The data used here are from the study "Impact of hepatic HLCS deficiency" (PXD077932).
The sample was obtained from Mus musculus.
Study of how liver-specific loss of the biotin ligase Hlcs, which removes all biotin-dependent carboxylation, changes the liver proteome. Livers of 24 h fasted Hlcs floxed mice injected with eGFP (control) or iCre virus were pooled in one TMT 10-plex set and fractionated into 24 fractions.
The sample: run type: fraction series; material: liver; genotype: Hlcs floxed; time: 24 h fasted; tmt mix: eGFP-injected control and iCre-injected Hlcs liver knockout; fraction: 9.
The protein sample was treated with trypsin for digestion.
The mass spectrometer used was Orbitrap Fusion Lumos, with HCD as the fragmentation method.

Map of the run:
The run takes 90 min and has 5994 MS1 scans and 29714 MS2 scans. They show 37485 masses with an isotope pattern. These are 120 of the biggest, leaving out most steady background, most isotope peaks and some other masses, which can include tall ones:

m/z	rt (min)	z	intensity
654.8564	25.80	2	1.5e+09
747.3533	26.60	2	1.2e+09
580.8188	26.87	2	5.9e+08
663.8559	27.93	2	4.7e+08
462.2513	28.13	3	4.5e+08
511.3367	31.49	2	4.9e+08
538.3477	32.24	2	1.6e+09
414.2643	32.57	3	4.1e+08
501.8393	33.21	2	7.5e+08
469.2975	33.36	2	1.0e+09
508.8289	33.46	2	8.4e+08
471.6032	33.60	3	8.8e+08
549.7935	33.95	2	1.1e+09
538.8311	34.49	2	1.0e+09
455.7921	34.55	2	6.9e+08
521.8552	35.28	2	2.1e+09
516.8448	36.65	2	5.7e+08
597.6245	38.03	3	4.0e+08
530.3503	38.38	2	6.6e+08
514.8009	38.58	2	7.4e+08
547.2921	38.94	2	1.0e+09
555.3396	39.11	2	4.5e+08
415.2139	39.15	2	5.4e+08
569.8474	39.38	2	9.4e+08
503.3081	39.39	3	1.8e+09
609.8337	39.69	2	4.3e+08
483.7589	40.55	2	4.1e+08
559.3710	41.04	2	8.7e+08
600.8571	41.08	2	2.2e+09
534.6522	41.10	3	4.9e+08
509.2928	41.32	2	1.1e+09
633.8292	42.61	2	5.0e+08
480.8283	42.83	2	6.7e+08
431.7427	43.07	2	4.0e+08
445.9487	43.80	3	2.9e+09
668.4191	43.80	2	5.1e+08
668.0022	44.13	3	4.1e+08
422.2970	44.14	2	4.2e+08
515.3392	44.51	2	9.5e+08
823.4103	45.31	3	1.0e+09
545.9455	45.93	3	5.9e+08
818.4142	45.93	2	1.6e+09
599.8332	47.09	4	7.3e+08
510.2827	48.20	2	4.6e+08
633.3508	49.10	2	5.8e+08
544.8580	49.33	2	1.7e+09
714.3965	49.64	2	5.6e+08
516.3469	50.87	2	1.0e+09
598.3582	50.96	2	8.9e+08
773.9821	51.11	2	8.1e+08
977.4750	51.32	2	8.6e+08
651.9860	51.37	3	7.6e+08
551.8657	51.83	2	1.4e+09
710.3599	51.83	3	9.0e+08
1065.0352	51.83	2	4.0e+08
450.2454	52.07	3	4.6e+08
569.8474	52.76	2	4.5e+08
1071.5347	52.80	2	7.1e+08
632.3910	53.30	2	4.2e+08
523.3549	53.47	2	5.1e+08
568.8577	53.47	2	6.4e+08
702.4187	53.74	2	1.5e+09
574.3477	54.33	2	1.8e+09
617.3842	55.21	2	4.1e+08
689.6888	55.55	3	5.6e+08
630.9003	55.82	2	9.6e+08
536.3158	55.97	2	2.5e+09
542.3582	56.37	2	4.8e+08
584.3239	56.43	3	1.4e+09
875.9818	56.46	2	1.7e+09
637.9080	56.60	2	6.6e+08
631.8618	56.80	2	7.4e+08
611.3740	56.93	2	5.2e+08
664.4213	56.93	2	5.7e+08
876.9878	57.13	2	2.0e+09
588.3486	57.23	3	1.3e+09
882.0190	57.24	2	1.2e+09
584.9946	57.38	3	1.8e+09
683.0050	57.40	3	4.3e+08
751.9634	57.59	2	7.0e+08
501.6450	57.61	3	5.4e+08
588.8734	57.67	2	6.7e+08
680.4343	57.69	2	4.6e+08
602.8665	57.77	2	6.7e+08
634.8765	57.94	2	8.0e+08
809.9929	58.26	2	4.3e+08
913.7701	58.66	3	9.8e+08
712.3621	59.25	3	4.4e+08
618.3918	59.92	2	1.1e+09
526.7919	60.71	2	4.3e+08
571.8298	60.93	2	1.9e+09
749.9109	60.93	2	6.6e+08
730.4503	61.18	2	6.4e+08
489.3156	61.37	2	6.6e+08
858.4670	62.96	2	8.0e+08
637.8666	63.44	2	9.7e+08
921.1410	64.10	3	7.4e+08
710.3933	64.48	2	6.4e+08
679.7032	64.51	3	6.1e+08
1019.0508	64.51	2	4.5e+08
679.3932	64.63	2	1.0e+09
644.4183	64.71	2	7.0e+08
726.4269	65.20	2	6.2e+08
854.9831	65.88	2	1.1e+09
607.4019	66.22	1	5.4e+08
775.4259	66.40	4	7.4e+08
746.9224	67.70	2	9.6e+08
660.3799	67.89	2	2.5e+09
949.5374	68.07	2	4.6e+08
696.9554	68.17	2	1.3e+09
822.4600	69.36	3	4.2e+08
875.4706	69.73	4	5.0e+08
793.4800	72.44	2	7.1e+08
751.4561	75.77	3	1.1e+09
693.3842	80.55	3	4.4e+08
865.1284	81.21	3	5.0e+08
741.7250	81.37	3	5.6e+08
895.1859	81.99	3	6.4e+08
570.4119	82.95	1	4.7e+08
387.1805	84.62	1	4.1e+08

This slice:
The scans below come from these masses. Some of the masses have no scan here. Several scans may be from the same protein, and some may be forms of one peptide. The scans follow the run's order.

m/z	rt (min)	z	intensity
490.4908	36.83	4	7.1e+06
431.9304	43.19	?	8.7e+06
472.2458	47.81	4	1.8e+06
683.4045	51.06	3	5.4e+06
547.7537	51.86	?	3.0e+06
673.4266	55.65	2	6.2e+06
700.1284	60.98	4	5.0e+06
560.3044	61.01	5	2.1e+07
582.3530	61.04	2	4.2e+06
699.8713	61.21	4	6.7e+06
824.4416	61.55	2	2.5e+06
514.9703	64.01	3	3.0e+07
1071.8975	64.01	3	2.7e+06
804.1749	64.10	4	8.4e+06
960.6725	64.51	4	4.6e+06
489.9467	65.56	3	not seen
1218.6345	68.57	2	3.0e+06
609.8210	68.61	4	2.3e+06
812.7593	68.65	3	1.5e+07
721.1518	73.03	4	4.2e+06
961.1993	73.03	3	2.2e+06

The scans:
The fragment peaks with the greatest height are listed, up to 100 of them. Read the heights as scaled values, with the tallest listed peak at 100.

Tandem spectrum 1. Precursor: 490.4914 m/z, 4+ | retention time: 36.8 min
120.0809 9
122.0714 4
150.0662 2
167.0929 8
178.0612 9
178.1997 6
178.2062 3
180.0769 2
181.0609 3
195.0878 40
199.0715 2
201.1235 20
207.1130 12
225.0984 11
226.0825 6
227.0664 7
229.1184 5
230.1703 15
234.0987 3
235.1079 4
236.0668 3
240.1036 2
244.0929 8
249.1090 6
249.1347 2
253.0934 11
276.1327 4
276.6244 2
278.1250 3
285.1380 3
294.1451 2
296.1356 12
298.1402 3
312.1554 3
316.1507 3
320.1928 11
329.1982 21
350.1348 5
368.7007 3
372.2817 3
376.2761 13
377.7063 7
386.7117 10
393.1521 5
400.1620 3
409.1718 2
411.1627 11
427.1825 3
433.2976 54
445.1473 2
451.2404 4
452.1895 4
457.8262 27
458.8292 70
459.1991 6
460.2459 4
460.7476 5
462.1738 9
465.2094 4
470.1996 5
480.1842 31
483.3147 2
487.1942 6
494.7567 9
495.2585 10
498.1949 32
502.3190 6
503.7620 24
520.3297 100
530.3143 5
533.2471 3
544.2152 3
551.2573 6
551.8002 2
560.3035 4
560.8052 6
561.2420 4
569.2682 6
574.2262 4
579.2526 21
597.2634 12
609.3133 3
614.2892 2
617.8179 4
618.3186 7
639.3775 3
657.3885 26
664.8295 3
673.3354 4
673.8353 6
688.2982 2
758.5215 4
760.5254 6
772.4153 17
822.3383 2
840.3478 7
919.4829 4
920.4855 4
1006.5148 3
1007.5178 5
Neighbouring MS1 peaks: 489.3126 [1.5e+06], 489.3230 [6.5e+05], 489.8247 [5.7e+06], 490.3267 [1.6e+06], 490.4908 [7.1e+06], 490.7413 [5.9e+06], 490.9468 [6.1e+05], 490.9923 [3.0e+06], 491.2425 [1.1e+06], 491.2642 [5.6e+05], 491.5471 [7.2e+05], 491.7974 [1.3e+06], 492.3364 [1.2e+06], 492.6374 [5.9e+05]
Leading candidate: GHTDSVQDISFDHSGK[TMT6plex]
Reliability: firm
From: Platelet-activating factor acetylhydrolase IB subunit beta (Pafah1b1, P63005)
Annotation:
- 376.28: y(1)
- 433.30: y(2)
- 520.33: y(3)
- 657.39: y(4)
- 329.20: y(4)(2+)
- 772.42: y(5)
- 386.71: y(5)(2+)
- 919.48: y(6)
- 460.25: y(6)(2+)
- 1006.51: y(7)
- 503.76: y(7)(2+)
- 560.30: y(8)(2+)
- 617.82: y(9)(2+)
- 195.09: b(2)
- 296.14: b(3)
- 411.16: b(4)
- 498.19: b(5)
- 597.26: b(6)
- 840.35: b(8)
- 502.32: y(3)-H2O
- 639.38: y(4)-H2O
- 320.19: y(4)-H2O(2+)
- 377.71: y(5)-H2O(2+)
- 451.24: y(6)-H2O(2+)
- 494.76: y(7)-H2O(2+)
- 673.34: y(10)-NH3(2+)
- 278.13: b(3)-H2O
- 393.15: b(4)-H2O
- 480.18: b(5)-H2O
- 579.25: b(6)-H2O
- 822.34: b(8)-H2O
- 167.09: a(2)
- 470.20: a(5)
- 569.27: a(6)
- 201.12: internal-IS
- 207.11: internal-SF-CO
- 225.10: internal-HS
- 229.12: internal-DI
- 235.11: internal-SF
- 244.09: internal-QD
- 253.09: internal-DH
- 298.14: internal-DIS-H2O
- 316.15: internal-DIS
- 350.13: internal-SFD
- 400.16: internal-FDH
- 487.19: internal-SFDH
- 120.08: immonium F
- 230.17: cleaved tag
- 495.26: y(7)-H2O(2+) M+1
- 673.84: y(10)-NH3(2+) M+1
- 920.49: y(6) M+1

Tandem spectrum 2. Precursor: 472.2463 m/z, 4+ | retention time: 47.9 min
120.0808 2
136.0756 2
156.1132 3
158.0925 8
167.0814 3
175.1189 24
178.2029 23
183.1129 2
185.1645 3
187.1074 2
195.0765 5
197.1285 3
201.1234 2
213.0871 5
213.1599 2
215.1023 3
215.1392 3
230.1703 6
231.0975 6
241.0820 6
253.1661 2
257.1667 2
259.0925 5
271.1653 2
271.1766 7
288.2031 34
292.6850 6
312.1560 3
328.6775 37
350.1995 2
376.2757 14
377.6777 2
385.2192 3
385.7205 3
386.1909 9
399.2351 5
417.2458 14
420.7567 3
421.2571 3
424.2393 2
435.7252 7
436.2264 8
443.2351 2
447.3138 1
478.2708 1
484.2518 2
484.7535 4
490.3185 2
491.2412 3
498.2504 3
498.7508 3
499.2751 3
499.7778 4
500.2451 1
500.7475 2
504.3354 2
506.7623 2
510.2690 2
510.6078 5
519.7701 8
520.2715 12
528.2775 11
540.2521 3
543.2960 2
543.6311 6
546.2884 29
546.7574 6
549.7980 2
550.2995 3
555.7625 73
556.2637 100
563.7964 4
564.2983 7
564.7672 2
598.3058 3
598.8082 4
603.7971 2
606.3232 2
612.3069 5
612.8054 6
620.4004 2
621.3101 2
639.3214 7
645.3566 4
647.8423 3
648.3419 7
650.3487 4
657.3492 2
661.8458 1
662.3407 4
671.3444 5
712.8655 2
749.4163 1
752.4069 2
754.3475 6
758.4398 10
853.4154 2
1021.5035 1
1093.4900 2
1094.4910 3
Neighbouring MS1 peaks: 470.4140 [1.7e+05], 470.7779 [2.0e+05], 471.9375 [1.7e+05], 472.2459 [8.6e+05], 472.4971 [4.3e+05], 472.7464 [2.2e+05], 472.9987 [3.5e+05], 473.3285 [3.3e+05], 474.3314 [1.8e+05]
Leading candidate: EEVDVRREDLVEEIR
Reliability: firm
From: Histidine--tRNA ligase, cytoplasmic (Hars1, Q61035)
Annotation:
- 175.12: y(1)
- 288.20: y(2)
- 417.25: y(3)
- 546.29: y(4)
- 645.36: y(5)
- 758.44: y(6)
- 510.27: y(12)(3+)
- 543.30: y(13)(3+)
- 259.09: b(2)
- 564.77: b(9)(2+)
- 621.31: b(10)(2+)
- 158.09: y(1)-NH3
- 271.18: y(2)-NH3
- 399.24: y(3)-H2O
- 528.28: y(4)-H2O
- 241.08: b(2)-H2O
- 498.25: b(8)-H2O(2+)
- 555.76: b(9)-H2O(2+)
- 612.31: b(10)-H2O(2+)
- 231.10: a(2)
- 185.16: internal-LV-CO
- 187.11: internal-VD-CO
- 213.16: internal-LV
- 215.10: internal-VD
- 498.75: b(8)-H2O(2+) M+1
- 556.26: b(9)-H2O(2+) M+1
- 612.81: b(10)-H2O(2+) M+1

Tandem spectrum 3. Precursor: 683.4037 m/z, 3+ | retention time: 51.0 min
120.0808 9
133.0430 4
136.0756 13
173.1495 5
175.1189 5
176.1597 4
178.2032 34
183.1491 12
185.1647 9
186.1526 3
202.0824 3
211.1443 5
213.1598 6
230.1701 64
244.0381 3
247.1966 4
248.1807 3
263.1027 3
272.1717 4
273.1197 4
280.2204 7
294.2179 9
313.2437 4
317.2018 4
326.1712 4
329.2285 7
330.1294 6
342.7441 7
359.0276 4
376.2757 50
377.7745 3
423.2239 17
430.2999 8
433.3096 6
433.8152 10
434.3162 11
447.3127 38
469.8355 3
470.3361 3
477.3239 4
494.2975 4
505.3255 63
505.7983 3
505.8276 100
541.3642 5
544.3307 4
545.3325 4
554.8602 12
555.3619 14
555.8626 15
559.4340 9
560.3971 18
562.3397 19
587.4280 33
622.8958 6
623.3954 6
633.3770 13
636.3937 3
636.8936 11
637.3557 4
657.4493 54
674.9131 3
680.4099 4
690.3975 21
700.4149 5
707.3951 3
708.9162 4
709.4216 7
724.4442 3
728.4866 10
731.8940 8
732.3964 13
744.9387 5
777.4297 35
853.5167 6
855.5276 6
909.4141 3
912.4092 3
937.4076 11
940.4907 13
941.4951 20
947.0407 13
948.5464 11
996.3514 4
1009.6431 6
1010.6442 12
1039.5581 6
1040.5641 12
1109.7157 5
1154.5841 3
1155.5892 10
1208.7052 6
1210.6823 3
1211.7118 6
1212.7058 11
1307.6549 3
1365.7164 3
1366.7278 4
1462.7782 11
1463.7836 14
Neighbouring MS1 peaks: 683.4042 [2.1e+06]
Leading candidate: [TMT6plex]-K[TMT6plex]PPIDVYSGAGEK[TMT6plex]
Reliability: firm
From: Bile salt export pump (Abcb11, Q9QY30)
Annotation:
- 376.28: y(1)
- 562.34: y(3)
- 633.38: y(4)
- 690.40: y(5)
- 777.43: y(6)
- 940.49: y(7)
- 1039.56: y(8)
- 1154.58: y(9)
- 587.43: b(1)
- 294.22: b(1)(2+)
- 342.74: b(2)(2+)
- 1009.64: b(5)
- 554.86: b(6)(2+)
- 636.39: b(7)(2+)
- 544.33: y(3)-H2O
- 559.43: a(1)
- 273.12: internal-SGAG
- 326.17: internal-PID
- 423.22: internal-PPID
- 136.08: immonium Y
- 230.17: cleaved tag
- 555.36: b(6)(2+) M+1
- 555.86: b(6)(2+) M+2

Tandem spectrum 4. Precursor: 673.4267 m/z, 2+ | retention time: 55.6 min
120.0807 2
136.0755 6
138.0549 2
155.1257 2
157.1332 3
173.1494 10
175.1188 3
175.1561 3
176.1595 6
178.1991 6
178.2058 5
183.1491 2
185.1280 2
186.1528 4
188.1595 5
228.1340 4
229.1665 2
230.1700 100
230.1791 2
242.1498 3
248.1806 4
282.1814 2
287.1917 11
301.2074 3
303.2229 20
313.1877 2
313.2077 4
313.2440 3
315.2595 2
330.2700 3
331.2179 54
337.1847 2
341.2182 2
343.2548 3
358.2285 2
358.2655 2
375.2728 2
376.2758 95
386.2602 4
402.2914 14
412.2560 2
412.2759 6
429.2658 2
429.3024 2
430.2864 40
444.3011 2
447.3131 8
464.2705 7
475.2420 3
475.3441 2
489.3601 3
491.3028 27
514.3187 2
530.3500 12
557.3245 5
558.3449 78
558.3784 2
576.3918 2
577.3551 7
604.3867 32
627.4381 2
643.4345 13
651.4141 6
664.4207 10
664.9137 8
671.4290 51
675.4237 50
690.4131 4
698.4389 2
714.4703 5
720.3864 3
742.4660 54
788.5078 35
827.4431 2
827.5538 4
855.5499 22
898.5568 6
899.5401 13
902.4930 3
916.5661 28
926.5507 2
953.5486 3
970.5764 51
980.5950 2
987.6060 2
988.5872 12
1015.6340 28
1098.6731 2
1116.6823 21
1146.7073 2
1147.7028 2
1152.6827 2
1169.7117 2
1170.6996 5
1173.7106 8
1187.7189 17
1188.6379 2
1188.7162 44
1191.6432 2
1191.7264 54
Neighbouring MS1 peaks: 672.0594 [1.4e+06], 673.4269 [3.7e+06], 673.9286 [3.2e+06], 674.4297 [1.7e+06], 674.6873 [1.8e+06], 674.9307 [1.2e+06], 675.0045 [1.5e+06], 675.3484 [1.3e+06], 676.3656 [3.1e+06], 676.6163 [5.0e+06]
Leading candidate: [TMT6plex]-TVQLALDK[TMT6plex]
Reliability: firm
From: Bile salt export pump (Abcb11, Q9QY30)
Annotation:
- 376.28: y(1)
- 491.30: y(2)
- 604.39: y(3)
- 675.42: y(4)
- 788.51: y(5)
- 916.57: y(6)
- 1015.63: y(7)
- 331.22: b(1)
- 430.29: b(2)
- 558.34: b(3)
- 671.43: b(4)
- 742.47: b(5)
- 855.55: b(6)
- 970.58: b(7)
- 358.27: y(1)-H2O
- 898.56: y(6)-H2O
- 899.54: y(6)-NH3
- 412.28: b(2)-H2O
- 953.55: b(7)-NH3
- 303.22: a(1)
- 402.29: a(2)
- 530.35: a(3)
- 643.43: a(4)
- 714.47: a(5)
- 827.55: a(6)
- 664.42: precursor-H2O(2+)
- 664.91: precursor-NH3(2+)
- 157.13: internal-LA-CO
- 185.13: internal-LA
- 228.13: internal-VQ
- 242.15: internal-QL
- 313.19: internal-QLA
- 341.22: internal-VQL
- 412.26: internal-VQLA
- 230.17: cleaved tag

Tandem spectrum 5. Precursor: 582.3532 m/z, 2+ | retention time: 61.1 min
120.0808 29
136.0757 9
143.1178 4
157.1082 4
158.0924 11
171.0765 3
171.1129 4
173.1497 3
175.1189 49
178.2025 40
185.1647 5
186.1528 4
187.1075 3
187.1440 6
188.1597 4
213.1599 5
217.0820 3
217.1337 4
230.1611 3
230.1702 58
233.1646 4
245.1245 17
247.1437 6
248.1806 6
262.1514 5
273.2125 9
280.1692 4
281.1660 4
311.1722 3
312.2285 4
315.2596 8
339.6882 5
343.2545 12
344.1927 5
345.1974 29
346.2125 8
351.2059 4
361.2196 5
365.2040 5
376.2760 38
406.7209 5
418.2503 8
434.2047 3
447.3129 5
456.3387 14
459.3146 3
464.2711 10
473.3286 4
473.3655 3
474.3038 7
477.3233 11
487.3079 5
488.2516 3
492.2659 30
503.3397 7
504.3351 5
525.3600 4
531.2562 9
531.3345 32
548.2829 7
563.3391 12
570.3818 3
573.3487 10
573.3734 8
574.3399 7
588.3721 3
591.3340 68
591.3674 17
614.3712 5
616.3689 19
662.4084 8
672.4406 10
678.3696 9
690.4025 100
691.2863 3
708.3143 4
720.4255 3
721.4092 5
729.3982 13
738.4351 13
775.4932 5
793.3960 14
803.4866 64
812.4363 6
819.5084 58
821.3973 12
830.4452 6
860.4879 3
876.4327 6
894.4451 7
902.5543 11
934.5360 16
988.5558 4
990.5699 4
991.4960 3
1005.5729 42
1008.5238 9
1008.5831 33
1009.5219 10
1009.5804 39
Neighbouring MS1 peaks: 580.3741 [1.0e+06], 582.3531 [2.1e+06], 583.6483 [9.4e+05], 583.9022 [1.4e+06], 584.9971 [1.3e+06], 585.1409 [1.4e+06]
Leading candidate: [TMT6plex]-DFVVLVSR
Reliability: firm
From: Acetyl-coenzyme A thioesterase (Acot12, Q9DBK0)
Annotation:
- 175.12: y(1)
- 262.15: y(2)
- 361.22: y(3)
- 474.30: y(4)
- 573.37: y(5)
- 672.44: y(6)
- 819.51: y(7)
- 345.20: b(1)
- 492.27: b(2)
- 591.33: b(3)
- 690.40: b(4)
- 803.49: b(5)
- 902.55: b(6)
- 157.11: y(1)-H2O
- 158.09: y(1)-NH3
- 245.12: y(2)-NH3
- 344.19: y(3)-NH3
- 464.27: a(2)
- 563.34: a(3)
- 662.41: a(4)
- 775.49: a(5)
- 573.35: precursor-H2O(2+)
- 185.16: internal-VL-CO
- 187.11: internal-VS
- 213.16: internal-VL
- 247.14: internal-FV
- 312.23: internal-VVL
- 346.21: internal-FVV
- 120.08: immonium F
- 230.17: cleaved tag

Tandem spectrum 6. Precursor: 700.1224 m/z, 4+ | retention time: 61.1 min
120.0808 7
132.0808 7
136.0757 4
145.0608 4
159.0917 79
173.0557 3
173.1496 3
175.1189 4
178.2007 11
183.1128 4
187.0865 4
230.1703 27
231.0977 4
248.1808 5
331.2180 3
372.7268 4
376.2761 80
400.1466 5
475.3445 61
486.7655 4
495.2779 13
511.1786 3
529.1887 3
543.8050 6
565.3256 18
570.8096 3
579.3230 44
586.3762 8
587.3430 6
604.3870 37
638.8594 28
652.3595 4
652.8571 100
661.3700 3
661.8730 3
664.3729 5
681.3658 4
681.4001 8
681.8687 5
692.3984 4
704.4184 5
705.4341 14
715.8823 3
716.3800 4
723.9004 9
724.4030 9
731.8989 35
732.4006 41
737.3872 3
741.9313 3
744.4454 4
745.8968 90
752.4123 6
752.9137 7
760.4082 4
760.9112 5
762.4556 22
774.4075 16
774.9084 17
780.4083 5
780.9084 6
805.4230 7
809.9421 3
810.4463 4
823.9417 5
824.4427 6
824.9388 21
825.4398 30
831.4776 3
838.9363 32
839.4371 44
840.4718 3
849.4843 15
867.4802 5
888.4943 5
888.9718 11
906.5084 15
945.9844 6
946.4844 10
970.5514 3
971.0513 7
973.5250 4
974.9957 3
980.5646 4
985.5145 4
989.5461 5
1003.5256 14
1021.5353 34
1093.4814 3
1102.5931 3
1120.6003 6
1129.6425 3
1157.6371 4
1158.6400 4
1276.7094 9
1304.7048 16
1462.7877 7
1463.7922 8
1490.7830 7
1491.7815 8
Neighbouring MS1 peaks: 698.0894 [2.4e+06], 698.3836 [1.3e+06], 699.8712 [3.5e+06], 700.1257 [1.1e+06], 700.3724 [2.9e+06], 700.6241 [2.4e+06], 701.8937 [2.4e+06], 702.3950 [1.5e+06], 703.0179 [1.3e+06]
Leading candidate: [TMT6plex]-TGHRPPNPAFWWVN[Deamidated]GSGTEVK[TMT6plex] picked at isotope +1
Reliability: good
From: Acyl-coenzyme A synthetase ACSM5, mitochondrial (Acsm5, Q8BGA8)
Annotation:
- 376.28: y(1)
- 475.34: y(2)
- 604.39: y(3)
- 705.43: y(4)
- 762.46: y(5)
- 849.48: y(6)
- 906.51: y(7)
- 1021.54: y(8)
- 1120.60: y(9)
- 331.22: b(1)
- 681.40: b(4)
- 989.55: b(7)
- 495.28: b(7)(2+)
- 543.81: b(8)(2+)
- 1157.64: b(9)
- 579.32: b(9)(2+)
- 1304.70: b(10)
- 652.86: b(10)(2+)
- 1490.78: b(11)
- 745.90: b(11)(2+)
- 838.94: b(12)(2+)
- 945.98: b(14)(2+)
- 586.38: y(3)-H2O
- 744.45: y(5)-H2O
- 372.73: y(5)-H2O(2+)
- 831.48: y(6)-H2O
- 888.49: y(7)-H2O
- 1003.53: y(8)-H2O
- 1102.59: y(9)-H2O
- 664.37: b(4)-NH3
- 486.77: b(7)-NH3(2+)
- 570.81: b(9)-NH3(2+)
- 737.39: b(11)-NH3(2+)
- 1129.64: a(9)
- 1276.71: a(10)
- 1462.79: a(11)
- 145.06: internal-GS
- 173.06: internal-N[Deamidated]G
- 231.10: internal-TE
- 120.08: immonium F
- 159.09: immonium W
- 230.17: cleaved tag
- 839.44: b(12)(2+) M+1
- 946.48: b(14)(2+) M+1
- 1158.64: b(9) M+1
- 1463.79: a(11) M+1
- 1491.78: b(11) M+1

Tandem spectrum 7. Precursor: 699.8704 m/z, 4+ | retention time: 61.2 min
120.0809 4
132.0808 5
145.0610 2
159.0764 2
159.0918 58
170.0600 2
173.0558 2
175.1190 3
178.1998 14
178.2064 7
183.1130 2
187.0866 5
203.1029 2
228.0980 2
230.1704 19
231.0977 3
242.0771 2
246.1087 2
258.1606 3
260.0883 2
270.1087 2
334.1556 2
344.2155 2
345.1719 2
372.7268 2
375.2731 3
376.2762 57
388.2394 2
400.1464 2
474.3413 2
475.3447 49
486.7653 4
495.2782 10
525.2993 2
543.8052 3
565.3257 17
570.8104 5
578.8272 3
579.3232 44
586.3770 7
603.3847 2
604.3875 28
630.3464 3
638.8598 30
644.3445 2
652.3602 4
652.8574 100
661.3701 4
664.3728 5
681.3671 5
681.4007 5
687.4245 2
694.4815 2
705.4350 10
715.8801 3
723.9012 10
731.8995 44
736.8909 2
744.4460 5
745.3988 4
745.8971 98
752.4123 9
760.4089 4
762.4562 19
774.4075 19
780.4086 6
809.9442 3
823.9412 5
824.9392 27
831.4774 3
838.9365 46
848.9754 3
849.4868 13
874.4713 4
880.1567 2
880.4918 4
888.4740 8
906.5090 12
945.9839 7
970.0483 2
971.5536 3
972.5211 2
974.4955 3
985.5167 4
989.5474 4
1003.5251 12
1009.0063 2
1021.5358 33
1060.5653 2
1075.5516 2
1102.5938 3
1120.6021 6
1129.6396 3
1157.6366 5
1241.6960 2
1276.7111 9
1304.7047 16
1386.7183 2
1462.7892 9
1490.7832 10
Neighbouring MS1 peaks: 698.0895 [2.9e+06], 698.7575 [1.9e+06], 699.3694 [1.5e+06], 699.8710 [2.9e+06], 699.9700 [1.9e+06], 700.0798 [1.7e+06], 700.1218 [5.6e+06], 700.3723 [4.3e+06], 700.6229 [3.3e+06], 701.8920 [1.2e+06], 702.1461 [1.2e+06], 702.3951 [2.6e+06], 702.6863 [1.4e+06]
Leading candidate: [TMT6plex]-TGHRPPNPAFWWVN[Deamidated]GSGTEVK[TMT6plex]
Reliability: firm
From: Acyl-coenzyme A synthetase ACSM5, mitochondrial (Acsm5, Q8BGA8)
Annotation:
- 376.28: y(1)
- 475.34: y(2)
- 604.39: y(3)
- 705.44: y(4)
- 762.46: y(5)
- 849.49: y(6)
- 906.51: y(7)
- 1021.54: y(8)
- 1120.60: y(9)
- 388.24: b(2)
- 525.30: b(3)
- 681.40: b(4)
- 989.55: b(7)
- 495.28: b(7)(2+)
- 543.81: b(8)(2+)
- 1157.64: b(9)
- 579.32: b(9)(2+)
- 1304.70: b(10)
- 652.86: b(10)(2+)
- 1490.78: b(11)
- 745.90: b(11)(2+)
- 838.94: b(12)(2+)
- 888.47: b(13)(2+)
- 945.98: b(14)(2+)
- 974.50: b(15)(2+)
- 586.38: y(3)-H2O
- 687.42: y(4)-H2O
- 344.22: y(4)-H2O(2+)
- 744.45: y(5)-H2O
- 372.73: y(5)-H2O(2+)
- 831.48: y(6)-H2O
- 1003.53: y(8)-H2O
- 1102.59: y(9)-H2O
- 664.37: b(4)-NH3
- 972.52: b(7)-NH3
- 486.77: b(7)-NH3(2+)
- 570.81: b(9)-NH3(2+)
- 644.34: b(10)-NH3(2+)
- 736.89: b(11)-H2O(2+)
- 1009.01: b(16)-H2O(2+)
- 1129.64: a(9)
- 1276.71: a(10)
- 1462.79: a(11)
- 145.06: internal-GS
- 159.08: internal-GT
- 173.06: internal-N[Deamidated]G
- 203.10: internal-TE-CO
- 228.10: internal-SGT-H2O
- 231.10: internal-TE
- 242.08: internal-N[Deamidated]GS-H2O
- 246.11: internal-SGT
- 260.09: internal-N[Deamidated]GS
- 334.16: internal-FW
- 120.08: immonium F
- 159.09: immonium W
- 230.17: cleaved tag

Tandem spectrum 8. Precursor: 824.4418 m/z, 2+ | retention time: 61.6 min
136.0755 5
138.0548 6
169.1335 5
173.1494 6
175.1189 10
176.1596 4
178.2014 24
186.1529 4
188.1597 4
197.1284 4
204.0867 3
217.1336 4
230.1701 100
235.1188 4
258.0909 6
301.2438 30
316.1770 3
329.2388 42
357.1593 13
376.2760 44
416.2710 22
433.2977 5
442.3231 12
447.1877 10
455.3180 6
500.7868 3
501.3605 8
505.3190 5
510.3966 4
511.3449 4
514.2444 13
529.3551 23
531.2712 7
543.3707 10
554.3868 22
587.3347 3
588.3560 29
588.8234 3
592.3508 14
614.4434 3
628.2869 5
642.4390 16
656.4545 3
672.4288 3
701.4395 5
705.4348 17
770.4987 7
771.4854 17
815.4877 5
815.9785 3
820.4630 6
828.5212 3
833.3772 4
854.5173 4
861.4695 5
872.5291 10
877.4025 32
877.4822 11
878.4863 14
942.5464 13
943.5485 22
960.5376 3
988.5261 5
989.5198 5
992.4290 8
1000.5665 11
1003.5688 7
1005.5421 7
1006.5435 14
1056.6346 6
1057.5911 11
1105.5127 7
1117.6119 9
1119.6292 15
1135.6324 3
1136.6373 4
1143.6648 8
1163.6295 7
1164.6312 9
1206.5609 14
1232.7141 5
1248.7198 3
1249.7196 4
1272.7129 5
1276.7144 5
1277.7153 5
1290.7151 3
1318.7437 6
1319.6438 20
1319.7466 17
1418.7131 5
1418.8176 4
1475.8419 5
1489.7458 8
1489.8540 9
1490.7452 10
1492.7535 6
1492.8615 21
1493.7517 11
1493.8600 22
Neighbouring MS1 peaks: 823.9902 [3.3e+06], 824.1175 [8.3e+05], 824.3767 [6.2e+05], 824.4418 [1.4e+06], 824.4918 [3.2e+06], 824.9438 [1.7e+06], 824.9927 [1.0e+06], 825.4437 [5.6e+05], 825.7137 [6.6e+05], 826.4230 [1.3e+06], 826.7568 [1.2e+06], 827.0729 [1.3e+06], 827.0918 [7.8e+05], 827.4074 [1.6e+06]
Leading candidate: [TMT6plex]-VLTLDTMNPC[Carbamidomethyl]VR
Reliability: firm
From: Alanine aminotransferase 1 (Gpt, Q8QZR5)
Annotation:
- 175.12: y(1)
- 531.27: y(4)
- 877.40: y(7)
- 992.43: y(8)
- 1105.51: y(9)
- 1206.56: y(10)
- 1319.64: y(11)
- 329.24: b(1)
- 442.32: b(2)
- 543.37: b(3)
- 656.45: b(4)
- 771.49: b(5)
- 872.53: b(6)
- 1003.57: b(7)
- 1117.61: b(8)
- 514.24: y(4)-NH3
- 628.29: y(5)-NH3
- 854.52: b(6)-H2O
- 301.24: a(1)
- 357.16: internal-PC[Carbamidomethyl]V
- 230.17: cleaved tag
Probable second peptide in the scan: [TMT6plex]-VSLLQGDLSEK[TMT6plex] (2+), giving y(1) 376.28, b(2) 416.27, y(2) 505.32, b(3) 529.36, y(3) 592.35, b(4) 642.44, y(4) 705.43, b(5) 770.50, y(5) 820.46, y(6) 877.48, b(7) 942.55, y(7) 1005.54, y(10) 1318.74

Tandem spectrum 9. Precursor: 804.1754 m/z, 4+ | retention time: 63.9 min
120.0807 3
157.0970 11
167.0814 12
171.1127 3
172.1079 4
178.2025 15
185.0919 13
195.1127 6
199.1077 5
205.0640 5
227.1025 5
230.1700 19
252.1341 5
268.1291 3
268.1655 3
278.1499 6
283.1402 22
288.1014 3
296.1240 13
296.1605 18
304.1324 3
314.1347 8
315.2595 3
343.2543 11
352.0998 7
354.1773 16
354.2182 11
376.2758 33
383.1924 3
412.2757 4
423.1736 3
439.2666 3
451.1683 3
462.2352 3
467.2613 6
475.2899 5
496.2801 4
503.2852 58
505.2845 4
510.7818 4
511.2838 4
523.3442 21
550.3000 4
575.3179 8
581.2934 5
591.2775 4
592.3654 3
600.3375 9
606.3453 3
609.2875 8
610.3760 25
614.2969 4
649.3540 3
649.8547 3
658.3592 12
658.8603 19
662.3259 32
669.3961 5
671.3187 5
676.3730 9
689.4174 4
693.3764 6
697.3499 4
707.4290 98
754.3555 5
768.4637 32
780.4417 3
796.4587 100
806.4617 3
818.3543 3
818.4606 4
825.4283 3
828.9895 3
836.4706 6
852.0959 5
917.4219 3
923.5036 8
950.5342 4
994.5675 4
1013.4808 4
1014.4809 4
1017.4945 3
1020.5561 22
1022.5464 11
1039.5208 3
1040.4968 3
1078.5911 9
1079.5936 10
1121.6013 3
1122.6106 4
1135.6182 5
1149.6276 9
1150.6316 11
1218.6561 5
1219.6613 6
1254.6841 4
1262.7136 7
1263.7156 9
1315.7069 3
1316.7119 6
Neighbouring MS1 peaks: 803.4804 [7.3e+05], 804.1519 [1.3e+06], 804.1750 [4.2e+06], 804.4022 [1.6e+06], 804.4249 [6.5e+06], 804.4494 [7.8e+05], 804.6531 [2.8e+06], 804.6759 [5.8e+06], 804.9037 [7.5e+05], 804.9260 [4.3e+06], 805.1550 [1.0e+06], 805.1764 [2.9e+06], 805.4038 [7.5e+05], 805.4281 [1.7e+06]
Leading candidate: [TMT6plex]-LC[Carbamidomethyl]PPVPGQALM[Oxidation]GM[Oxidation]VVSPPTPSEPSFK[TMT6plex]
Reliability: firm
From: Alanine aminotransferase 1 (Gpt, Q8QZR5)
Annotation:
- 376.28: y(1)
- 523.34: y(2)
- 610.38: y(3)
- 707.43: y(4)
- 354.22: y(4)(2+)
- 836.47: y(5)
- 923.50: y(6)
- 1020.56: y(7)
- 510.78: y(7)(2+)
- 1121.60: y(8)
- 1218.66: y(9)
- 1315.71: y(10)
- 658.36: y(10)(2+)
- 343.25: b(1)
- 503.29: b(2)
- 600.34: b(3)
- 796.46: b(5)
- 950.53: b(7)
- 1078.59: b(8)
- 1149.63: b(9)
- 1262.71: b(10)
- 592.37: y(3)-H2O
- 689.42: y(4)-H2O
- 818.46: y(5)-H2O
- 649.35: y(10)-H2O(2+)
- 315.26: a(1)
- 475.29: a(2)
- 768.46: a(5)
- 157.10: internal-SP-CO
- 167.08: internal-SP-H2O
- 171.11: internal-PT-CO
- 185.09: internal-SP
- 195.11: internal-PP
- 199.11: internal-PT
- 205.06: internal-M[Oxidation]G
- 227.10: internal-EP
- 278.15: internal-PPT-H2O
- 283.14: internal-PGQ
- 296.12: internal-PSE-H2O
- 296.16: internal-PPT
- 304.13: internal-GM[Oxidation]V
- 314.13: internal-PSE
- 352.10: internal-M[Oxidation]GM[Oxidation]
- 354.18: internal-PGQA
- 383.19: internal-SPPT
- 451.17: internal-M[Oxidation]GM[Oxidation]V
- 467.26: internal-PGQAL
- 550.30: internal-PVPGQA
- 609.29: internal-PPTPSE
- 614.30: internal-PGQALM[Oxidation]
- 120.08: immonium F
- 230.17: cleaved tag
- 511.28: y(7)(2+) M+1
- 649.85: y(10)-H2O(2+) M+1
- 658.86: y(10)(2+) M+1
- 1079.59: b(8) M+1
- 1122.61: y(8) M+1
- 1150.63: b(9) M+1
- 1219.66: y(9) M+1
- 1263.72: b(10) M+1

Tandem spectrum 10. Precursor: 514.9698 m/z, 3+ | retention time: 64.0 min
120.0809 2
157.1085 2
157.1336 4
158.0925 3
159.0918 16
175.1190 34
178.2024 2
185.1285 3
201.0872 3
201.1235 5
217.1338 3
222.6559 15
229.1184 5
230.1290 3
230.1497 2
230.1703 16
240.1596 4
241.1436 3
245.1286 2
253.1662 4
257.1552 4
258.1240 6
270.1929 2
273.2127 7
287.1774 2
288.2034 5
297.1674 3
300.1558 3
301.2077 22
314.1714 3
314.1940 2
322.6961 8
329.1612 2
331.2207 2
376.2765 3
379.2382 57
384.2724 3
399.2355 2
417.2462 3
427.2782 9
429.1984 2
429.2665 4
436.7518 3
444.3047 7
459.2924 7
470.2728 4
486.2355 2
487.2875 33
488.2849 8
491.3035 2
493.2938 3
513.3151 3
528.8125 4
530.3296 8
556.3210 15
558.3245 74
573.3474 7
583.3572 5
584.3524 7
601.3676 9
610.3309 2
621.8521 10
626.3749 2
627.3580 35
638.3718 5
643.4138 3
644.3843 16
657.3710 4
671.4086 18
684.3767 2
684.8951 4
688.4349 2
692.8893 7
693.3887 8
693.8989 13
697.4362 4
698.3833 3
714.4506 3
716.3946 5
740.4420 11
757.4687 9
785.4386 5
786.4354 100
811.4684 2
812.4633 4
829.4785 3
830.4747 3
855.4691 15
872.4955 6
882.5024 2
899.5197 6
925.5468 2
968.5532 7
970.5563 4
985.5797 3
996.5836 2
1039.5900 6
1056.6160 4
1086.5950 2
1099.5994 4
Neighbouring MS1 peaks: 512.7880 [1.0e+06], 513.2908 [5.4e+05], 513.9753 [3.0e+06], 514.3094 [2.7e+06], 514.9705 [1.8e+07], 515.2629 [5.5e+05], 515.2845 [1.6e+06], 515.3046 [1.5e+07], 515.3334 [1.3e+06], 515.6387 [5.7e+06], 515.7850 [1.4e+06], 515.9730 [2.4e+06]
Leading candidate: [TMT6plex]-AWALDIAELRR
Reliability: firm
From: Alanine aminotransferase 1 (Gpt, Q8QZR5)
Annotation:
- 175.12: y(1)
- 331.22: y(2)
- 444.30: y(3)
- 222.66: y(3)(2+)
- 573.35: y(4)
- 287.18: y(4)(2+)
- 644.38: y(5)
- 322.70: y(5)(2+)
- 757.47: y(6)
- 379.24: y(6)(2+)
- 872.50: y(7)
- 436.75: y(7)(2+)
- 985.58: y(8)
- 493.29: y(8)(2+)
- 1056.62: y(9)
- 528.81: y(9)(2+)
- 621.85: y(10)(2+)
- 301.21: b(1)
- 487.29: b(2)
- 558.32: b(3)
- 671.41: b(4)
- 786.44: b(5)
- 899.52: b(6)
- 970.56: b(7)
- 1099.60: b(8)
- 684.90: b(10)(2+)
- 157.11: y(1)-H2O
- 158.09: y(1)-NH3
- 314.19: y(2)-NH3
- 427.28: y(3)-NH3
- 556.32: y(4)-NH3
- 626.37: y(5)-H2O
- 627.36: y(5)-NH3
- 740.44: y(6)-NH3
- 855.47: y(7)-NH3
- 968.55: y(8)-NH3
- 1039.59: y(9)-NH3
- 273.21: a(1)
- 459.29: a(2)
- 530.33: a(3)
- 643.41: a(4)
- 157.13: internal-AL-CO
- 185.13: internal-AL
- 201.09: internal-AE
- 201.12: internal-LD-CO
- 229.12: internal-LD
- 230.13: internal-WA-CO
- 258.12: internal-WA
- 270.19: internal-LR
- 300.16: internal-ALD
- 314.17: internal-IAE
- 399.24: internal-ELR
- 429.20: internal-DIAE
- 470.27: internal-AELR
- 486.24: internal-WALD
- 159.09: immonium W
- 230.17: cleaved tag

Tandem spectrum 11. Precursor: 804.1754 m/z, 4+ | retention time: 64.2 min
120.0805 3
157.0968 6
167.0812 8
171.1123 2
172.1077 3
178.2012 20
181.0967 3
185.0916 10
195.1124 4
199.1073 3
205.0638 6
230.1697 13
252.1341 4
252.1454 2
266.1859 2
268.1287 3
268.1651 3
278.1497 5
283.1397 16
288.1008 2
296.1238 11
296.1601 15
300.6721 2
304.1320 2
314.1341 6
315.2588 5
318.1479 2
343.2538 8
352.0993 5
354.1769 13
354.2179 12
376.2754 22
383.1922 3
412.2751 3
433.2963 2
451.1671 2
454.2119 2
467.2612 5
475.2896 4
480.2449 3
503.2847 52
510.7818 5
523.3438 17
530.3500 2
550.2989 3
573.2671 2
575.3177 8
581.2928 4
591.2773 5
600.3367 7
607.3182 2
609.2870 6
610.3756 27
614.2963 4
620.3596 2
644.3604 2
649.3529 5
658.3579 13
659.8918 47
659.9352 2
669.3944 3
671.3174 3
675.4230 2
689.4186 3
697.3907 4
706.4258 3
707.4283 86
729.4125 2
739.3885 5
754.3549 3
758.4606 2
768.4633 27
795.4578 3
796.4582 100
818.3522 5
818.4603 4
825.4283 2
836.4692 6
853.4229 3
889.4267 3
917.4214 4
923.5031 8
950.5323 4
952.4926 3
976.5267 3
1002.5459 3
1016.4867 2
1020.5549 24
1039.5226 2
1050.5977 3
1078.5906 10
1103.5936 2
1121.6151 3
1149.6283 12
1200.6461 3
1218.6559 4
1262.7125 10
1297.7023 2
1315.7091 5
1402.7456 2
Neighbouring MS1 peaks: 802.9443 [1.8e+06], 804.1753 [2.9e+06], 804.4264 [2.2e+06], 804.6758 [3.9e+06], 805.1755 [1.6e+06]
Same precursor as scan 9 and at about the same time. Recurring here: scan 9's y(4)(2+), y(5), y(6), y(7), y(7)(2+), y(9), y(10) and y(10)(2+).
Leading candidate: [TMT6plex]-LC[Carbamidomethyl]PPVPGQALM[Oxidation]GM[Oxidation]VVSPPTPSEPSFK[TMT6plex]
Reliability: firm
From: Alanine aminotransferase 1 (Gpt, Q8QZR5)
Annotation:
- 376.28: y(1)
- 523.34: y(2)
- 610.38: y(3)
- 707.43: y(4)
- 354.22: y(4)(2+)
- 836.47: y(5)
- 923.50: y(6)
- 1020.55: y(7)
- 510.78: y(7)(2+)
- 1218.66: y(9)
- 1315.71: y(10)
- 658.36: y(10)(2+)
- 1402.75: y(11)
- 343.25: b(1)
- 503.28: b(2)
- 600.34: b(3)
- 697.39: b(4)
- 796.46: b(5)
- 950.53: b(7)
- 1078.59: b(8)
- 1149.63: b(9)
- 1262.71: b(10)
- 689.42: y(4)-H2O
- 818.46: y(5)-H2O
- 1002.55: y(7)-H2O
- 1103.59: y(8)-H2O
- 1200.65: y(9)-H2O
- 1297.70: y(10)-H2O
- 649.35: y(10)-H2O(2+)
- 315.26: a(1)
- 475.29: a(2)
- 669.39: a(4)
- 768.46: a(5)
- 1050.60: a(8)
- 157.10: internal-SP-CO
- 167.08: internal-SP-H2O
- 171.11: internal-PT-CO
- 181.10: internal-PT-H2O
- 185.09: internal-SP
- 195.11: internal-PP
- 199.11: internal-PT
- 205.06: internal-M[Oxidation]G
- 278.15: internal-PPT-H2O
- 283.14: internal-PGQ
- 296.12: internal-PSE-H2O
- 296.16: internal-PPT
- 304.13: internal-GM[Oxidation]V
- 314.13: internal-PSE
- 318.15: internal-LM[Oxidation]G
- 352.10: internal-M[Oxidation]GM[Oxidation]
- 354.18: internal-PGQA
- 383.19: internal-SPPT
- 451.17: internal-M[Oxidation]GM[Oxidation]V
- 454.21: internal-C[Carbamidomethyl]PPV
- 467.26: internal-PGQAL
- 480.24: internal-PPTPS
- 550.30: internal-PVPGQA
- 609.29: internal-PPTPSE
- 614.30: internal-PGQALM[Oxidation]
- 120.08: immonium F
- 230.17: cleaved tag

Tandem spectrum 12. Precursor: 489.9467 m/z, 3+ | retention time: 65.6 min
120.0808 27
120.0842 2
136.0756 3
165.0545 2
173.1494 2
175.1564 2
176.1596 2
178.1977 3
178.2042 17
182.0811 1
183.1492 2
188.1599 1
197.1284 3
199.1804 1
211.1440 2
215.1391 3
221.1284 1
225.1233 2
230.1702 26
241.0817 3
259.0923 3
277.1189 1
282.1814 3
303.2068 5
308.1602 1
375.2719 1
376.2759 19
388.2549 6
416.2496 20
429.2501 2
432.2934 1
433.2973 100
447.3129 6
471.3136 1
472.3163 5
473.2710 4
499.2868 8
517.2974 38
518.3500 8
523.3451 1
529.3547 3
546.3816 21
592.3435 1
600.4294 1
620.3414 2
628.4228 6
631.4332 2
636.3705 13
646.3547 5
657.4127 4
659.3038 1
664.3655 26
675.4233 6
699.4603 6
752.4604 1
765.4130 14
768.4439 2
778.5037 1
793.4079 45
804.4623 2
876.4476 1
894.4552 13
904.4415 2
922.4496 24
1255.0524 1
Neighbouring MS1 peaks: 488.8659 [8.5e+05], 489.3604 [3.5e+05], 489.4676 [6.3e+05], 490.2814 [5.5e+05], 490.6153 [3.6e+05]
Leading candidate: [TMT6plex]-WTFEELGK[TMT6plex]
Reliability: firm
From: Acyl-coenzyme A synthetase ACSM5, mitochondrial (Acsm5, Q8BGA8)
Annotation:
- 376.28: y(1)
- 433.30: y(2)
- 546.38: y(3)
- 675.42: y(4)
- 804.46: y(5)
- 416.25: b(1)
- 517.30: b(2)
- 664.37: b(3)
- 793.41: b(4)
- 922.45: b(5)
- 529.35: y(3)-NH3
- 657.41: y(4)-H2O
- 499.29: b(2)-H2O
- 646.35: b(3)-H2O
- 904.44: b(5)-H2O
- 388.25: a(1)
- 636.37: a(3)
- 765.41: a(4)
- 894.46: a(5)
- 241.08: internal-EE-H2O
- 259.09: internal-EE
- 277.12: internal-FE
- 120.08: immonium F
- 230.17: cleaved tag

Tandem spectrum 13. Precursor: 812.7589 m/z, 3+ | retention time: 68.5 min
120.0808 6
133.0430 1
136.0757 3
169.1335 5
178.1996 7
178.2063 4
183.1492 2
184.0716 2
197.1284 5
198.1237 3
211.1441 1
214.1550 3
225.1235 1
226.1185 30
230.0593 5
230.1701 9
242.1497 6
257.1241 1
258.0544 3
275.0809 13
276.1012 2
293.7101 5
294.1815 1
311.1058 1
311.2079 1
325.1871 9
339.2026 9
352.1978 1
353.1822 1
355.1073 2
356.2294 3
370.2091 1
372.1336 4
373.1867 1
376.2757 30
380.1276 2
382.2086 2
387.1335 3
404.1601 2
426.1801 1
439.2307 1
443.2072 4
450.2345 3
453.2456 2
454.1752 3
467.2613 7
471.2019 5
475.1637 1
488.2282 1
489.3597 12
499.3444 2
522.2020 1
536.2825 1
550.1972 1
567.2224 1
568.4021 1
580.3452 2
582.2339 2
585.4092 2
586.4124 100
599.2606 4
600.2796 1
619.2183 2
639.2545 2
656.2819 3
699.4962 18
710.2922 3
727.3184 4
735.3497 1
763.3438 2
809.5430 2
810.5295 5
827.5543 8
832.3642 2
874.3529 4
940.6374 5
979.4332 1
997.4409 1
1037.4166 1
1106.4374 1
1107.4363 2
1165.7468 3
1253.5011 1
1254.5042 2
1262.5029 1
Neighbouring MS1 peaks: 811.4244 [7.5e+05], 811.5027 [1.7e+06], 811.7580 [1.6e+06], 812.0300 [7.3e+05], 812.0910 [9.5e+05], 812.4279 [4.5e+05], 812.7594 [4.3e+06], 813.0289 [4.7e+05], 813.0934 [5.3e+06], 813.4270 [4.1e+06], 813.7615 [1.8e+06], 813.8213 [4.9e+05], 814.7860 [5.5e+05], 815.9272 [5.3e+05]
Leading candidate: C[Carbamidomethyl]NPVQGAM[Oxidation]YSFPQIQLPLK[TMT6plex]
Reliability: firm
From: Alanine aminotransferase 1 (Gpt, Q8QZR5)
Annotation:
- 376.28: y(1)
- 489.36: y(2)
- 586.41: y(3)
- 293.71: y(3)(2+)
- 699.50: y(4)
- 827.55: y(5)
- 940.64: y(6)
- 1165.75: y(8)
- 275.08: b(2)
- 372.13: b(3)
- 471.20: b(4)
- 599.26: b(5)
- 656.28: b(6)
- 727.32: b(7)
- 874.35: b(8)
- 1037.42: b(9)
- 568.40: y(3)-H2O
- 810.53: y(5)-NH3
- 258.05: b(2)-NH3
- 355.11: b(3)-NH3
- 454.18: b(4)-NH3
- 582.23: b(5)-NH3
- 639.25: b(6)-NH3
- 710.29: b(7)-NH3
- 1106.44: b(10)-H2O
- 1253.50: b(11)-H2O
- 133.04: a(1)
- 443.21: a(4)
- 169.13: internal-PV-CO
- 183.15: internal-LP-CO
- 197.13: internal-PV
- 198.12: internal-PQ-CO
- 211.14: internal-LP
- 214.16: internal-QI-CO
- 226.12: internal-PQ
- 242.15: internal-QI
- 257.12: internal-QGA
- 276.10: internal-GAM[Oxidation]
- 311.11: internal-M[Oxidation]Y
- 325.19: internal-PVQ
- 339.20: internal-PQI
- 370.21: internal-QIQ
- 373.19: internal-FPQ
- 382.21: internal-PVQG
- 404.16: internal-QGAM[Oxidation]
- 439.23: internal-NPVQ
- 453.25: internal-PVQGA
- 467.26: internal-PQIQ
- 580.35: internal-PQIQL
- 600.28: internal-PVQGAM[Oxidation]
- 120.08: immonium F
- 136.08: immonium Y
- 230.17: cleaved tag
- 1107.44: b(10)-H2O M+1
- 1254.50: b(11)-H2O M+1

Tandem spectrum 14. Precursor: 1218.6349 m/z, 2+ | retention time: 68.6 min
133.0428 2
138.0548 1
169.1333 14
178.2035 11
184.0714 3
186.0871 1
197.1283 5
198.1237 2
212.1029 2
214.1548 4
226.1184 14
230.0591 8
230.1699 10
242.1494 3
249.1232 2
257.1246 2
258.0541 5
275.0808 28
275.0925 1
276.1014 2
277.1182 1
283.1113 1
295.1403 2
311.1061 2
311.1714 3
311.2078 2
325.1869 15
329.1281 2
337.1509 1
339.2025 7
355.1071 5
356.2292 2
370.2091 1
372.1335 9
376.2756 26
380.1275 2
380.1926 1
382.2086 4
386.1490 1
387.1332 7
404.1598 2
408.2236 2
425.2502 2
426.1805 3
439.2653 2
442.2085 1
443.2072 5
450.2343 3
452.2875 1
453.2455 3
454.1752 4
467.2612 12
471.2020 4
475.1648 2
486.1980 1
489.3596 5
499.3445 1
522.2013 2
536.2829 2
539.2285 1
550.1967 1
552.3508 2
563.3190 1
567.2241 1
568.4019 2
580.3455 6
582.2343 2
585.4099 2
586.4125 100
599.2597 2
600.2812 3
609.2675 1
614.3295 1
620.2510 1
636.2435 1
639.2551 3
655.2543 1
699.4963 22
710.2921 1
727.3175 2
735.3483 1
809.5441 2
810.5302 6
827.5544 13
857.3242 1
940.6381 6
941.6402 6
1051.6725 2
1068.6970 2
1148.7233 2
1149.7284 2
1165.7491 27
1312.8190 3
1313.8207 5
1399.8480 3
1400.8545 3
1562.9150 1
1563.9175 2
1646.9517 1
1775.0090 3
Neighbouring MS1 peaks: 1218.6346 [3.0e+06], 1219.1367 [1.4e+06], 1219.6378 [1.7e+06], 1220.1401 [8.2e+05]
The same neutral mass as scan 13, in a different charge state and at about the same time. Shared peaks include that scan's b(7), y(1), y(2), y(3), y(4), y(5), y(6) and y(8).
Leading candidate: C[Carbamidomethyl]NPVQGAM[Oxidation]YSFPQIQLPLK[TMT6plex]
Reliability: firm
From: Alanine aminotransferase 1 (Gpt, Q8QZR5)
Annotation:
- 376.28: y(1)
- 489.36: y(2)
- 586.41: y(3)
- 699.50: y(4)
- 827.55: y(5)
- 940.64: y(6)
- 1068.70: y(7)
- 1165.75: y(8)
- 1312.82: y(9)
- 1399.85: y(10)
- 1562.92: y(11)
- 275.08: b(2)
- 372.13: b(3)
- 471.20: b(4)
- 599.26: b(5)
- 727.32: b(7)
- 568.40: y(3)-H2O
- 810.53: y(5)-NH3
- 1051.67: y(7)-NH3
- 1148.72: y(8)-NH3
- 258.05: b(2)-NH3
- 355.11: b(3)-NH3
- 454.18: b(4)-NH3
- 582.23: b(5)-NH3
- 639.26: b(6)-NH3
- 710.29: b(7)-NH3
- 857.32: b(8)-NH3
- 133.04: a(1)
- 443.21: a(4)
- 169.13: internal-PV-CO
- 186.09: internal-QG
- 197.13: internal-PV
- 198.12: internal-PQ-CO
- 212.10: internal-NP
- 214.15: internal-QI-CO
- 226.12: internal-PQ
- 242.15: internal-QI
- 257.12: internal-QGA
- 276.10: internal-GAM[Oxidation]
- 283.11: internal-M[Oxidation]Y-CO
- 311.11: internal-M[Oxidation]Y
- 311.17: internal-NPV
- 325.19: internal-PVQ
- 339.20: internal-PQI
- 370.21: internal-QIQ
- 382.21: internal-PVQG
- 404.16: internal-QGAM[Oxidation]
- 452.29: internal-IQLP
- 453.25: internal-PVQGA
- 467.26: internal-PQIQ
- 580.35: internal-PQIQL
- 600.28: internal-PVQGAM[Oxidation]
- 230.17: cleaved tag
- 941.64: y(6) M+1
- 1149.73: y(8)-NH3 M+1
- 1400.85: y(10) M+1
- 1563.92: y(11) M+1

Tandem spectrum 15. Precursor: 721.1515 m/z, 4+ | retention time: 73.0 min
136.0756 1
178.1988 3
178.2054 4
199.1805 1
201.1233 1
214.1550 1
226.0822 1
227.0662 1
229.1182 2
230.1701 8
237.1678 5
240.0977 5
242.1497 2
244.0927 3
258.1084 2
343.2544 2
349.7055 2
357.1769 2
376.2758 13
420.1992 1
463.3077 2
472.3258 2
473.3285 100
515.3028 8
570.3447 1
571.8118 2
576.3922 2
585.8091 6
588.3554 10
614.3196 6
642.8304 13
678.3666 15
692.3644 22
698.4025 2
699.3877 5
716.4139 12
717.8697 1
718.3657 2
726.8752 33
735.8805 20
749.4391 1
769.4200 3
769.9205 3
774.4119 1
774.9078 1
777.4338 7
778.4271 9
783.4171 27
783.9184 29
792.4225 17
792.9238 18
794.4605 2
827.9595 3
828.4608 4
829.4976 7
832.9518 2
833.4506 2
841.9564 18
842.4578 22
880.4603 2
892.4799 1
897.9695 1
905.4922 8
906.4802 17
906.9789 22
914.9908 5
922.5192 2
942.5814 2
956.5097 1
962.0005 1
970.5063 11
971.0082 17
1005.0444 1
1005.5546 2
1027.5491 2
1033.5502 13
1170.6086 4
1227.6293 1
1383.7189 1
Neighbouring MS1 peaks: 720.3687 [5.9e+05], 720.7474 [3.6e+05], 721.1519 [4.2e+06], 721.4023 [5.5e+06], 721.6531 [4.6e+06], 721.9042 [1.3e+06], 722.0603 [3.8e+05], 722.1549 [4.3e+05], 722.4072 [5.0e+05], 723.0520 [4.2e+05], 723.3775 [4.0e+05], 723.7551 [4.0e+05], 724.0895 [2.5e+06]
Leading candidate: [TMT6plex]-IGDYVQQHGGVSLVEQLLQDPK[TMT6plex]
Reliability: firm
From: Histidine--tRNA ligase, cytoplasmic (Hars1, Q61035)
Annotation:
- 376.28: y(1)
- 473.33: y(2)
- 237.17: y(2)(2+)
- 588.36: y(3)
- 716.41: y(4)
- 829.50: y(5)
- 942.58: y(6)
- 343.25: b(1)
- 515.30: b(3)
- 678.37: b(4)
- 777.43: b(5)
- 905.49: b(6)
- 1033.55: b(7)
- 1170.61: b(8)
- 585.81: b(8)(2+)
- 1227.63: b(9)
- 614.32: b(9)(2+)
- 642.83: b(10)(2+)
- 1383.72: b(11)
- 692.36: b(11)(2+)
- 735.88: b(12)(2+)
- 792.42: b(13)(2+)
- 841.96: b(14)(2+)
- 906.48: b(15)(2+)
- 970.51: b(16)(2+)
- 570.34: y(3)-H2O
- 698.40: y(4)-H2O
- 699.39: y(4)-NH3
- 349.71: y(4)-H2O(2+)
- 726.88: b(12)-H2O(2+)
- 783.42: b(13)-H2O(2+)
- 832.95: b(14)-H2O(2+)
- 833.45: b(14)-NH3(2+)
- 897.97: b(15)-NH3(2+)
- 962.00: b(16)-NH3(2+)
- 749.44: a(5)
- 1005.55: a(7)
- 201.12: internal-SL
- 214.16: internal-QL-CO
- 229.12: internal-VE
- 240.10: internal-EQ-H2O
- 242.15: internal-QL
- 244.09: internal-QD
- 258.11: internal-EQ
- 357.18: internal-VEQ
- 136.08: immonium Y
- 230.17: cleaved tag
- 783.92: b(13)-H2O(2+) M+1
- 792.92: b(13)(2+) M+1
- 842.46: b(14)(2+) M+1
- 906.98: b(15)(2+) M+1
- 971.01: b(16)(2+) M+1

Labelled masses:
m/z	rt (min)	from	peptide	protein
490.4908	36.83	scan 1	GHTDSVQDISFDHSGK[TMT6plex]	Pafah1b1
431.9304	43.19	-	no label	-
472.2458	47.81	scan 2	EEVDVRREDLVEEIR	Hars1
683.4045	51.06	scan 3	[TMT6plex]-K[TMT6plex]PPIDVYSGAGEK[TMT6plex]	Abcb11
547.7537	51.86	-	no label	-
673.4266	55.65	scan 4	[TMT6plex]-TVQLALDK[TMT6plex]	Abcb11
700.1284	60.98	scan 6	[TMT6plex]-TGHRPPNPAFWWVN[Deamidated]GSGTEVK[TMT6plex] picked at isotope +1	Acsm5
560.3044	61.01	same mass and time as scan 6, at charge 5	[TMT6plex]-TGHRPPNPAFWWVN[Deamidated]GSGTEVK[TMT6plex] picked at isotope +1	Acsm5
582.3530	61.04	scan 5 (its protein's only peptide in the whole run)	[TMT6plex]-DFVVLVSR	Acot12 (rests on one peptide)
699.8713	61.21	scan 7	[TMT6plex]-TGHRPPNPAFWWVN[Deamidated]GSGTEVK[TMT6plex]	Acsm5
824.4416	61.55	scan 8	[TMT6plex]-VLTLDTMNPC[Carbamidomethyl]VR	Gpt
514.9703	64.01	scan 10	[TMT6plex]-AWALDIAELRR	Gpt
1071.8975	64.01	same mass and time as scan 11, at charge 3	[TMT6plex]-LC[Carbamidomethyl]PPVPGQALM[Oxidation]GM[Oxidation]VVSPPTPSEPSFK[TMT6plex]	Gpt
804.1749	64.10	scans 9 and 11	[TMT6plex]-LC[Carbamidomethyl]PPVPGQALM[Oxidation]GM[Oxidation]VVSPPTPSEPSFK[TMT6plex]	Gpt
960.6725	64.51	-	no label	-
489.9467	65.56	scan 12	[TMT6plex]-WTFEELGK[TMT6plex]	Acsm5
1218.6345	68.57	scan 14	C[Carbamidomethyl]NPVQGAM[Oxidation]YSFPQIQLPLK[TMT6plex]	Gpt
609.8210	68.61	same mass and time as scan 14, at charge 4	C[Carbamidomethyl]NPVQGAM[Oxidation]YSFPQIQLPLK[TMT6plex]	Gpt
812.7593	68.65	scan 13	C[Carbamidomethyl]NPVQGAM[Oxidation]YSFPQIQLPLK[TMT6plex]	Gpt
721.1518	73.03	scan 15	[TMT6plex]-IGDYVQQHGGVSLVEQLLQDPK[TMT6plex]	Hars1
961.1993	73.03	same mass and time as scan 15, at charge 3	[TMT6plex]-IGDYVQQHGGVSLVEQLLQDPK[TMT6plex]	Hars1

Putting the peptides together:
- Scans 2 and 15: 2 peptides of Histidine--tRNA ligase, cytoplasmic (Hars1, Q61035). These scans cover residues 267-288 and 485-499 of its 509 residues.
- Scans 3 and 4: 2 peptides of Bile salt export pump (Abcb11, Q9QY30). These scans cover residues 1058-1070 and 1256-1263 of its 1321 residues.
- Scans 6, 7 and 12: 2 peptides of Acyl-coenzyme A synthetase ACSM5, mitochondrial (Acsm5, Q8BGA8). These scans cover residues 68-96 of its 578 residues.
- Scans 8, 9, 10, 11, 13 and 14: 4 peptides of Alanine aminotransferase 1 (Gpt, Q8QZR5). These scans cover residues 20-31, 213-223, 348-373 and 405-423 of its 496 residues.